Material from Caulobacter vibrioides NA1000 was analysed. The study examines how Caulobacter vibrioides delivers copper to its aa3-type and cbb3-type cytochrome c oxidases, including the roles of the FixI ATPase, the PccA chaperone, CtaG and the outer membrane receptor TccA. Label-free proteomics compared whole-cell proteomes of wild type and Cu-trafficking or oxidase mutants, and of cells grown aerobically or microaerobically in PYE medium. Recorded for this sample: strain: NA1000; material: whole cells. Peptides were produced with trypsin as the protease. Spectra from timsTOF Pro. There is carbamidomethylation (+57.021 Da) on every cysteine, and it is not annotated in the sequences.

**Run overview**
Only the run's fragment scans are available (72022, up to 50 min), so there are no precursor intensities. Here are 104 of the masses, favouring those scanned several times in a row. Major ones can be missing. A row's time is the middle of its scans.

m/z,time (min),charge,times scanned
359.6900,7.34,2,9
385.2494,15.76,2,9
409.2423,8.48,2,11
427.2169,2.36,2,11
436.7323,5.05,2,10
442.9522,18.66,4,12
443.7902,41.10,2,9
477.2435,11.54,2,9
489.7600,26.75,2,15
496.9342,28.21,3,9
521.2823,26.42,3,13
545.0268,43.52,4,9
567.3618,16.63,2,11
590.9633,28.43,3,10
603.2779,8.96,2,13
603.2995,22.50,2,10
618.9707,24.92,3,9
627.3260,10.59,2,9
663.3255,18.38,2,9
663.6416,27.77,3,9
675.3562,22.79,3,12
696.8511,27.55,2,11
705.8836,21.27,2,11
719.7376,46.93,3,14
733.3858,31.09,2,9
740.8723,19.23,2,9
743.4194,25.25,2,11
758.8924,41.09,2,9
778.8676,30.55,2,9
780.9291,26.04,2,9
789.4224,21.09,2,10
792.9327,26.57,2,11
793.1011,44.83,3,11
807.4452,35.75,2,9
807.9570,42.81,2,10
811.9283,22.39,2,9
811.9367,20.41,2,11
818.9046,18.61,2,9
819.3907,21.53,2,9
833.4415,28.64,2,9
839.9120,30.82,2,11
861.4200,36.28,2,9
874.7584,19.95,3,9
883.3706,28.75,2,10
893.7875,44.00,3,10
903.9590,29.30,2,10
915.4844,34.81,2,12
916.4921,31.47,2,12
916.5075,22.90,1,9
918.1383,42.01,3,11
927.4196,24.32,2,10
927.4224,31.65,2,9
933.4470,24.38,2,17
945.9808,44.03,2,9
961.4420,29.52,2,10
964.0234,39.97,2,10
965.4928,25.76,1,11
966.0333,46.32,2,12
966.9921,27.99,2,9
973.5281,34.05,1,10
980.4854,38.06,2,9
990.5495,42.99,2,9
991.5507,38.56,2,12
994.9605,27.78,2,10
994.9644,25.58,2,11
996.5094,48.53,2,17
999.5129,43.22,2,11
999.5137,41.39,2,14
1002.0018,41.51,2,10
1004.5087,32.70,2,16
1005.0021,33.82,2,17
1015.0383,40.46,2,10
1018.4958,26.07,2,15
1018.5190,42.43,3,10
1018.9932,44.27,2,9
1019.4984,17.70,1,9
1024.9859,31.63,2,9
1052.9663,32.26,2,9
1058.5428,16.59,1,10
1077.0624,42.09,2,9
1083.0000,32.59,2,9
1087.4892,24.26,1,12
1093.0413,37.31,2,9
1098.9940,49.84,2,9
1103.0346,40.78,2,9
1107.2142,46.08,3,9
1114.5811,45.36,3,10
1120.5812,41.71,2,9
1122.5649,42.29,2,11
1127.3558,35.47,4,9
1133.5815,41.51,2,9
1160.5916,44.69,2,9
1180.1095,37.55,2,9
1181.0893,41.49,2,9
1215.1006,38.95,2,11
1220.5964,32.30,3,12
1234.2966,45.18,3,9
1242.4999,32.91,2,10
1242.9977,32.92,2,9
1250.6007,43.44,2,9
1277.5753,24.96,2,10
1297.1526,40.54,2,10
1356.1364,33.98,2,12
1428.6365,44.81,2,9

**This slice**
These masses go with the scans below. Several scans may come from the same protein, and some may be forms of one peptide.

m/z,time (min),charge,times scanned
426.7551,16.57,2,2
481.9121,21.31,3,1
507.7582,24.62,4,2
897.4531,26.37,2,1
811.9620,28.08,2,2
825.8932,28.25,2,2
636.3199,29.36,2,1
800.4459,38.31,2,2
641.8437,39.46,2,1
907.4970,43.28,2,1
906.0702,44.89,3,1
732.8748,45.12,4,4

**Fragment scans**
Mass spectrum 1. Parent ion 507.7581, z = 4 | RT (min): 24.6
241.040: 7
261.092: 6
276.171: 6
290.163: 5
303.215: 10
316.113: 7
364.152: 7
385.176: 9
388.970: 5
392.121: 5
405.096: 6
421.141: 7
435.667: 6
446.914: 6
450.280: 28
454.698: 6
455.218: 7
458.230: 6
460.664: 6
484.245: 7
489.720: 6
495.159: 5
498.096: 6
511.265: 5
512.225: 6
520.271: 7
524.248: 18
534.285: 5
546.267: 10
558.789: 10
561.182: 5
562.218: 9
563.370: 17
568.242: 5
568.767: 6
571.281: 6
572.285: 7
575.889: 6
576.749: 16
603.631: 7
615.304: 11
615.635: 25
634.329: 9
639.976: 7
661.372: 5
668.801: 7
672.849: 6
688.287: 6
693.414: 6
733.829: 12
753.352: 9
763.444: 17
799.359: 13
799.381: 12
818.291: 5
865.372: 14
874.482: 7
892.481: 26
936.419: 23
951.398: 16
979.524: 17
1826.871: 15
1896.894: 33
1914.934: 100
Peak labels:
y2: 303.22
y3: 450.28
y4: 563.37
y6: 763.44
y7: 892.48
y8: 979.52
y9^2+: 558.79
y14^3+: 572.29
y15^3+: 615.30
y16: 1914.93
b10^2+: 568.77
b12^2+: 668.80
y7-18: 874.48
y15-17: 1826.87
y16-18: 1896.89
internal-FK: 276.17
internal-AED: 316.11
Leading candidate: LAEDRTPEHSEAELFKR (confidence 0.99)
From: Uncharacterized protein (CCNA_03458, A0A0H3CD52)

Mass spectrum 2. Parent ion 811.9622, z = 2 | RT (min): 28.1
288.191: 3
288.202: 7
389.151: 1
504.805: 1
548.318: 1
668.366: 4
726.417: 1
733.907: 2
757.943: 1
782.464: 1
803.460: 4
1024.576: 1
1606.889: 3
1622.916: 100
Peak labels:
y2: 288.20
y8^2+: 504.81
b9: 1024.58
b12^2+: 668.37
precursor-17^2+: 803.46
precursor: 1622.92
Leading candidate: MVAIAERPRPVDIR (confidence 0.60); alternatively anything else (confidence 0.40)
From: Acyl-CoA thioesterase 2 (CCNA_03764, A0A0H3CDZ4), if the peptide is right

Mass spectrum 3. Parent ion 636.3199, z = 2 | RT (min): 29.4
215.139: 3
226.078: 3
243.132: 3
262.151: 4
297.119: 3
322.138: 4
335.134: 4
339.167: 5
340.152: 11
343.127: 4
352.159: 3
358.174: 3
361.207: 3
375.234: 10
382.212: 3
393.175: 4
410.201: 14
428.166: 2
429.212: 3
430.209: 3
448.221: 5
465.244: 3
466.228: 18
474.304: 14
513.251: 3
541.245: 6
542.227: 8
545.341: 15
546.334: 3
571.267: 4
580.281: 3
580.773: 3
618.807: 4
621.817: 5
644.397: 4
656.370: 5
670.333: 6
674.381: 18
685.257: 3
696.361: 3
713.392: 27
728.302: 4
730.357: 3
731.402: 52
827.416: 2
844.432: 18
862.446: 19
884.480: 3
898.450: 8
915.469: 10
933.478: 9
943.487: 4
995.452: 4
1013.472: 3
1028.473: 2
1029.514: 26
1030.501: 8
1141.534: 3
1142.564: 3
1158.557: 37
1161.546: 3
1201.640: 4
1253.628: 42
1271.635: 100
Peak labels: -
Leading candidate: unidentified

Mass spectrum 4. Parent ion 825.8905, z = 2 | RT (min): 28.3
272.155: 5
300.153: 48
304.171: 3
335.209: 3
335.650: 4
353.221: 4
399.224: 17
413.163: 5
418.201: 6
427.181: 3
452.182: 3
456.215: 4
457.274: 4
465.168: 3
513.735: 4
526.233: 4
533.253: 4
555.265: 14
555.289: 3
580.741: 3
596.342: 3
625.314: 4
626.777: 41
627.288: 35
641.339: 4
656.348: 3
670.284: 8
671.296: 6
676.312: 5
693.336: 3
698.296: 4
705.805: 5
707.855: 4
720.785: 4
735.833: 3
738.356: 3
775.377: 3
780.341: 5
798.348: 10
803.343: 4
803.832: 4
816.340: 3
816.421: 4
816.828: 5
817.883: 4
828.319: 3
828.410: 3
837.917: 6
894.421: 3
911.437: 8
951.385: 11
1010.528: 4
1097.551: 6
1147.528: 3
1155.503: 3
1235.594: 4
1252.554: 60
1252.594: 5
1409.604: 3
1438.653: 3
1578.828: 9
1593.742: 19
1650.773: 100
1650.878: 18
Peak labels:
y3: 418.20
y4: 555.27
y5: 670.28
y6: 798.35
y7: 911.44
y7^2+: 456.22
y8^2+: 513.74
y9: 1155.50
y10: 1252.55
y10^2+: 626.78
y11^2+: 676.31
b3: 300.15
b4: 399.22
b6: 625.31
y6-18: 780.34
y7-17: 894.42
precursor: 1650.77
internal-PEDLQD: 698.30
Leading candidate: ADLVPEDLQDHDQR (confidence 0.99)
From: AraC-family transcriptional regulator (CCNA_00673, A0A0H3C7J2)

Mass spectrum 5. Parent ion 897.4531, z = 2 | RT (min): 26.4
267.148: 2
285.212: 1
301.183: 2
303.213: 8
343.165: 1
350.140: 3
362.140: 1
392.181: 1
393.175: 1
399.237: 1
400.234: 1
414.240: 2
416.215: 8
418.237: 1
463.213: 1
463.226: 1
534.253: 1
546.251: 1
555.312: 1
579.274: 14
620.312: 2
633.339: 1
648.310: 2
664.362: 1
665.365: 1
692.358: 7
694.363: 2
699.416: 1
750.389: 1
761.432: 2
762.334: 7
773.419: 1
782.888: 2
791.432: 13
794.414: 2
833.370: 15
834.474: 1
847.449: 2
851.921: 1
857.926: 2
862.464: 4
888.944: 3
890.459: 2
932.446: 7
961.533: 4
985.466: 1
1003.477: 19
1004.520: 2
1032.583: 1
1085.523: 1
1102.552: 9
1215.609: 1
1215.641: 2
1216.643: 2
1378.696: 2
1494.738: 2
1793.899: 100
Peak labels:
y2: 303.21
y3: 418.24
y6: 762.33
y7: 833.37
y8: 932.45
y9: 1003.48
y10: 1102.55
y11: 1215.64
y12: 1378.70
y14^2+: 782.89
b3: 301.18
b4: 416.22
b5: 579.27
b6: 692.36
b7: 791.43
b8: 862.46
b9: 961.53
b10: 1032.58
y3-18: 400.23
y9-18: 985.47
y10-17: 1085.52
b7-18: 773.42
a6: 664.36
a8: 834.47
precursor-17^2+: 888.94
precursor: 1793.90
internal-DYL: 392.18
y11 13C: 1216.64
Leading candidate: TKADYLVAVADNDDKR (confidence 0.99)
From: Carboxymethylenebutenolidase (CCNA_02443, A0A0H3C9S8)

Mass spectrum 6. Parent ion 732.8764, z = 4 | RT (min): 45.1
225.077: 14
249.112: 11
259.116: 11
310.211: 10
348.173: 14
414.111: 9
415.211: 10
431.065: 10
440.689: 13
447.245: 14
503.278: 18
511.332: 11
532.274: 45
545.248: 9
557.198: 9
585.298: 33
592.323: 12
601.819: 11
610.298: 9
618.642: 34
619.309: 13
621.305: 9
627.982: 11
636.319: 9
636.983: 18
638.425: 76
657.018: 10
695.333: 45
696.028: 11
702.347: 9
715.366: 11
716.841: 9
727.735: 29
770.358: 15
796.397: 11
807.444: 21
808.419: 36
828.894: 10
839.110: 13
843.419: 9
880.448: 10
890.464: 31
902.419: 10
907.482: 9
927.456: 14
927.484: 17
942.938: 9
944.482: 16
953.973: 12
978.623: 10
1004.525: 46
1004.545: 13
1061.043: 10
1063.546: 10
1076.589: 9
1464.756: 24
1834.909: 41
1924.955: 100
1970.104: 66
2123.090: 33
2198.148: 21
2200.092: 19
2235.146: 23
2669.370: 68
Peak labels:
y4: 532.27
y5: 695.33
y5^2+: 348.17
y6: 808.42
y7: 907.48
y8: 1004.55
y23: 2669.37
y23^3+: 890.46
b16^2+: 927.46
b16^3+: 618.64
b17: 1924.96
b19^2+: 1061.04
y13-18^2+: 715.37
b17-18^2+: 953.97
internal-PVL: 310.21
Leading candidate: VCHSLHAYFIRPGDVTAPVLYEVER (confidence 0.90)
From: Acyl-CoA thioesterase 2 (CCNA_03764, A0A0H3CDZ4)

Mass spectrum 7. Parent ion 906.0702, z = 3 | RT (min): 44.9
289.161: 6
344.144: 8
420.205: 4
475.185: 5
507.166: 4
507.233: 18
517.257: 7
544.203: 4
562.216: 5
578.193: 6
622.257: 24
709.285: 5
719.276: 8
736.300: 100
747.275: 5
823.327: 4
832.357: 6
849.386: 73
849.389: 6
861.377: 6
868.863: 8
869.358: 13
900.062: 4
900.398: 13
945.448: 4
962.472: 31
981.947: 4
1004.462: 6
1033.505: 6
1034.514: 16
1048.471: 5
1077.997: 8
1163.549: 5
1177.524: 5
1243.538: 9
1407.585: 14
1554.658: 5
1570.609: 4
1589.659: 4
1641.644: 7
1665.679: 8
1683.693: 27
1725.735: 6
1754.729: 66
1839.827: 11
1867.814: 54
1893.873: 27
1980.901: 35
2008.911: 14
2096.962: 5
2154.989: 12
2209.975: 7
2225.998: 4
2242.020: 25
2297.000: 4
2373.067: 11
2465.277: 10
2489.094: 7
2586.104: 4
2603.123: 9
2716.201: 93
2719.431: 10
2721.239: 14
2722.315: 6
Peak labels:
y3: 289.16
y4: 420.21
y5: 507.23
y6: 622.26
y7: 736.30
y8: 849.39
y9: 962.47
y10: 1033.51
y10^2+: 517.26
y17: 1893.87
y18^2+: 1004.46
y19: 2154.99
y19^2+: 1078.00
b5: 562.22
b6: 709.29
b7: 823.33
b10: 1177.52
b12: 1407.59
b13: 1554.66
b14: 1683.69
b15: 1754.73
b16: 1867.81
b17: 1980.90
b19: 2209.98
b20: 2297.00
y7-17: 719.28
y8-17: 832.36
y9-17: 945.45
b5-18: 544.20
b14-18: 1665.68
b15-18^2+: 868.86
b15-17^2+: 869.36
b17-18^2+: 981.95
a16: 1839.83
precursor-18^3+: 900.06
precursor-17^3+: 900.40
precursor: 2716.20
Leading candidate: ADDM[+15.9949]LFNPTRDDFEALLNDSMGGR (confidence 0.75); alternatively anything else (confidence 0.25)

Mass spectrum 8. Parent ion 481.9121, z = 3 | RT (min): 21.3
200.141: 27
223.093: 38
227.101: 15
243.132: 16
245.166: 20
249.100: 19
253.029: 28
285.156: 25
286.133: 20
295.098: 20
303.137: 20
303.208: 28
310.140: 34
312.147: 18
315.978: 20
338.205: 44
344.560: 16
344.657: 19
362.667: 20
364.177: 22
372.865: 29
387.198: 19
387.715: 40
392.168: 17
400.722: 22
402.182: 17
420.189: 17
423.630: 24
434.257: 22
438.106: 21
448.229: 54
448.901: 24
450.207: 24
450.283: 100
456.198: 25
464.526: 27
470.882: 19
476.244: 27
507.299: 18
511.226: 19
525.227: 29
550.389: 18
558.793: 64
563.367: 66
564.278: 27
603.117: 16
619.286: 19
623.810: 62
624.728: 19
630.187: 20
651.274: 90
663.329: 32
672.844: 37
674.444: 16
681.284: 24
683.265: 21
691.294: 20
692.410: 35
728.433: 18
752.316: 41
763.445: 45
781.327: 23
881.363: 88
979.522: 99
Compared with scan 1, the neutral mass is about 584.29 Da lighter. Shared peaks include that scan's y3, y4, y6, y8 and y9^2+.
Peak labels:
y3: 450.28
y4: 563.37
y5: 692.41
y6: 763.45
y8: 979.52
y9^2+: 558.79
y9^3+: 372.87
y11^3+: 448.23
b6: 681.28
b7: 752.32
b8: 881.36
y11-17^2+: 663.33
b3-18: 310.14
internal-PEHSEA: 651.27
Leading candidate: TPEHSEAELFKR (confidence 0.99)
From: Uncharacterized protein (CCNA_03458, A0A0H3CD52)

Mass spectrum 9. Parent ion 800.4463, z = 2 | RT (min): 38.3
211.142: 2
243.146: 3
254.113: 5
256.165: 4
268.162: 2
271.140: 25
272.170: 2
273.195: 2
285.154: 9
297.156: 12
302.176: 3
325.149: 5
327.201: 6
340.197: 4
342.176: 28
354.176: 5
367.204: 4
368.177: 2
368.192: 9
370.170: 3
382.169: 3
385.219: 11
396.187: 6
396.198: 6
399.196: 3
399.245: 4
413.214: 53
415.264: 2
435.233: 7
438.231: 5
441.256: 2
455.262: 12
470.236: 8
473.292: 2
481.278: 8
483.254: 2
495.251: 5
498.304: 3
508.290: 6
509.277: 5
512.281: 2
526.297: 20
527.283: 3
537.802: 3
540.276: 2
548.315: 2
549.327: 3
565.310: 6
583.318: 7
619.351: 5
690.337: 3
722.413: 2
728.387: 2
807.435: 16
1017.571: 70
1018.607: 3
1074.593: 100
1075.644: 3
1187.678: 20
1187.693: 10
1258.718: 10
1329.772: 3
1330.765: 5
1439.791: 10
Peak labels:
y2: 272.17
y3: 435.23
y4: 548.32
y5: 619.35
y7: 807.44
y9: 1017.57
y10: 1074.59
y10^2+: 537.80
y11: 1187.68
y12: 1258.72
b3: 271.14
b4: 342.18
b5: 413.21
b6: 526.30
b7: 583.32
y14-18: 1439.79
b3-17: 254.11
b4-17: 325.15
b5-17: 396.19
b6-18: 508.29
b7-18: 565.31
a3: 243.15
a5: 385.22
a6: 498.30
internal-PI: 211.14
internal-AAI: 256.17
Leading candidate: AAQAAIGPISTALYPR (confidence 0.99)
From: Oligosaccharide translocase/flippase (CCNA_00467, A0A0H3C5Y2)

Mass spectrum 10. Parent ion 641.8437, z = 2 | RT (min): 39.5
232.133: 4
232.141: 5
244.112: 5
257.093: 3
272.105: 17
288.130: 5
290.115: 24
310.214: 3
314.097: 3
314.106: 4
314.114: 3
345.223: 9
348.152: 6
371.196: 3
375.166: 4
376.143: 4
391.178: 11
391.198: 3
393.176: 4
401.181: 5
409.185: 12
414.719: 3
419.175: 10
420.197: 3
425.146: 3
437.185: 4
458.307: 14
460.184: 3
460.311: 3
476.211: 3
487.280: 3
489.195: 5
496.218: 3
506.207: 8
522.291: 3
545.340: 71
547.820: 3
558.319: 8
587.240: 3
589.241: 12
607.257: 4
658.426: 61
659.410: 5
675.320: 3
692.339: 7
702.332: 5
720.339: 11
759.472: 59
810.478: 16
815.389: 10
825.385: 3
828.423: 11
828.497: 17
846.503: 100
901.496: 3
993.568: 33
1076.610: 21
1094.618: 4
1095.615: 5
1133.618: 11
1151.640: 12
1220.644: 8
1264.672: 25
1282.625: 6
Peak labels:
y2: 232.14
y3: 345.22
y4: 458.31
y5: 545.34
y6: 658.43
y7: 759.47
y8: 846.50
y9: 993.57
y10: 1094.62
y10^2+: 547.82
y11: 1151.64
b3: 290.12
b4: 437.19
b8: 825.39
y8-18: 828.50
y10-18: 1076.61
y11-18: 1133.62
b3-18: 272.11
b4-18: 419.18
b5-18: 506.21
b6-18: 607.26
b7-18: 720.34
internal-GTFS: 393.18
y10 13C: 1095.62
Leading candidate: MGTFSTISIIGR (confidence 0.99)
From: Oligosaccharide translocase/flippase (CCNA_00467, A0A0H3C5Y2)

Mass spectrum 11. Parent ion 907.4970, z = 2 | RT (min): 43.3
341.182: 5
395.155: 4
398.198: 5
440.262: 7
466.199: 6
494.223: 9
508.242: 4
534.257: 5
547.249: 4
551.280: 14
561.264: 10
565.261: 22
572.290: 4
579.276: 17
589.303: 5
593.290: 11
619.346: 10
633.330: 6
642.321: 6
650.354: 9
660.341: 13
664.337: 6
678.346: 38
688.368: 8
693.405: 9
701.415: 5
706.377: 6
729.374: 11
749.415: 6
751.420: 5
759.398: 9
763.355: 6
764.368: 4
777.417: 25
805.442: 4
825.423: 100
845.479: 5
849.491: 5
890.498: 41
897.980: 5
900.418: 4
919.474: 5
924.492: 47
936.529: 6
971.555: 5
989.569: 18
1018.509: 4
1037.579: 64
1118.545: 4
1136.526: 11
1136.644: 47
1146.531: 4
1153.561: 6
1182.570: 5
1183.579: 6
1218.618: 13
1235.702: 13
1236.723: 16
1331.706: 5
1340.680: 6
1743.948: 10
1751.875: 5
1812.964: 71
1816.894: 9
Peak labels:
y6: 825.42
y7: 924.49
y8: 1037.58
y9: 1136.64
y10: 1235.70
b6: 579.28
b7: 678.35
b8: 777.42
b9: 890.50
b10: 989.57
b4-18: 341.18
b6-18: 561.26
b7-18: 660.34
b8-18: 759.40
b10-18: 971.56
a6: 551.28
a7: 650.35
a8: 749.42
internal-SSGY: 395.16
Leading candidate: LASSGYVVLVPNLYYR (confidence 0.90)
From: Carboxymethylenebutenolidase (CCNA_02443, A0A0H3C9S8)

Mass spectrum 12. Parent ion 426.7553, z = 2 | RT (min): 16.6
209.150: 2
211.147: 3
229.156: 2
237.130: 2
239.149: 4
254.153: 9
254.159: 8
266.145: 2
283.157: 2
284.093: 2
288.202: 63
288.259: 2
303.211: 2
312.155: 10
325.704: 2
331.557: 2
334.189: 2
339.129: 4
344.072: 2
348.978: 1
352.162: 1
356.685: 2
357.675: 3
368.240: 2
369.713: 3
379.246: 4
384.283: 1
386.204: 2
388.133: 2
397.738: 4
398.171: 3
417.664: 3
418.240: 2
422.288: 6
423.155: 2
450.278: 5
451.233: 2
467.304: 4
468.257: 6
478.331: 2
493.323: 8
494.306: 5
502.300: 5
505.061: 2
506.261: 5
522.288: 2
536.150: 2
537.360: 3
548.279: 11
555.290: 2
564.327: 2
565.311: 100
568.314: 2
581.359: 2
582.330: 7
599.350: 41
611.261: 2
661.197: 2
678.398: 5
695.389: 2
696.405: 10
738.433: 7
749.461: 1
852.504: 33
Peak labels:
y2: 288.20
y4: 502.30
y5: 599.35
b2: 254.16
b4: 450.28
b5: 565.31
b5^2+: 283.16
b6: 678.40
y3-17: 386.20
y5-17: 582.33
y6-17: 738.43
y6-17^2+: 369.71
b2-17: 237.13
b3-17: 334.19
b5-17: 548.28
a4: 422.29
precursor-17^2+: 418.24
precursor: 852.50
internal-PVD: 312.16
internal-RPVD: 468.26
Leading candidate: PRPVDIR (confidence 0.95)
From: Acyl-CoA thioesterase 2 (CCNA_03764, A0A0H3CDZ4)

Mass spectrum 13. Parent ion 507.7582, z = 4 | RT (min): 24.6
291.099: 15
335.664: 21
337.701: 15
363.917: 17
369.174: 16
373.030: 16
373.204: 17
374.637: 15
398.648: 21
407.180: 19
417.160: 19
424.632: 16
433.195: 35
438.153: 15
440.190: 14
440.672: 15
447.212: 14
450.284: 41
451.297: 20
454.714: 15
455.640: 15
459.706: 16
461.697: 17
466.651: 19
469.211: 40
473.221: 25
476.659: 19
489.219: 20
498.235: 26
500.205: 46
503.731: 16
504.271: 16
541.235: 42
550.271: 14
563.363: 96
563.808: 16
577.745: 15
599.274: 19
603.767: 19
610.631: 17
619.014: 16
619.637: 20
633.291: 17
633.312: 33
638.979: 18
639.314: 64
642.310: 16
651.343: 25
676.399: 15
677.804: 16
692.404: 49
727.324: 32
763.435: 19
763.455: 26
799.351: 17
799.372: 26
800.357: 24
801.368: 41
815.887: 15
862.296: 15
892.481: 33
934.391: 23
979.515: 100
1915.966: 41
The same precursor as scan 1 and at about the same time. Shared peaks include that scan's y3, y4, y6, y7 and y8.
Peak labels:
y3: 450.28
y4: 563.36
y5: 692.40
y6: 763.46
y7: 892.48
y8: 979.52
y16^3+: 638.98
b11^2+: 633.29
b13^3+: 489.22
y5-18^2+: 337.70
y9-17^2+: 550.27
internal-SEAE: 417.16
Leading candidate: LAEDRTPEHSEAELFKR (confidence 0.90)
From: Uncharacterized protein (CCNA_03458, A0A0H3CD52)

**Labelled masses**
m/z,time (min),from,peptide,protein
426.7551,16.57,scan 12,PRPVDIR,Acyl-CoA thioesterase 2 (A0A0H3CDZ4)
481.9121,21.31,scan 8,TPEHSEAELFKR,Uncharacterized protein (A0A0H3CD52)
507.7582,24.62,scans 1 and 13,LAEDRTPEHSEAELFKR,Uncharacterized protein (A0A0H3CD52)
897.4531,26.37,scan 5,TKADYLVAVADNDDKR,Carboxymethylenebutenolidase (A0A0H3C9S8)
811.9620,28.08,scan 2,MVAIAERPRPVDIR (uncertain),"Acyl-CoA thioesterase 2 (A0A0H3CDZ4), if the peptide is right"
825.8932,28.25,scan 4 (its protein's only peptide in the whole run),ADLVPEDLQDHDQR,AraC-family transcriptional regulator (A0A0H3C7J2) (rests on one peptide)
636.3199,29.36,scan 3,not assigned,-
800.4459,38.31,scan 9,AAQAAIGPISTALYPR,Oligosaccharide translocase/flippase (A0A0H3C5Y2)
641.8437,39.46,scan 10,MGTFSTISIIGR,Oligosaccharide translocase/flippase (A0A0H3C5Y2)
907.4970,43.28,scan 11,LASSGYVVLVPNLYYR,Carboxymethylenebutenolidase (A0A0H3C9S8)
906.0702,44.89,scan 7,ADDM[+15.9949]LFNPTRDDFEALLNDSMGGR (uncertain),-
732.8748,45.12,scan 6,VCHSLHAYFIRPGDVTAPVLYEVER,Acyl-CoA thioesterase 2 (A0A0H3CDZ4)

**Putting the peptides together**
- Scans 1, 8 and 13: 2 peptides of Uncharacterized protein (CCNA_03458, A0A0H3CD52). These scans cover residues 95-111 of its 161 residues.
- Scans 5 and 11: 2 peptides of Carboxymethylenebutenolidase (CCNA_02443, A0A0H3C9S8). These scans cover residues 91-106 and 212-227 of its 286 residues.
- Scans 6 and 12: 2 peptides of Acyl-CoA thioesterase 2 (CCNA_03764, A0A0H3CDZ4). These scans cover residues 54-78 and 153-159 of its 284 residues. Scan 2 may belong here too.
- Scans 9 and 10: 2 peptides of Oligosaccharide translocase/flippase (CCNA_00467, A0A0H3C5Y2). These scans cover residues 140-151 and 255-270 of its 423 residues.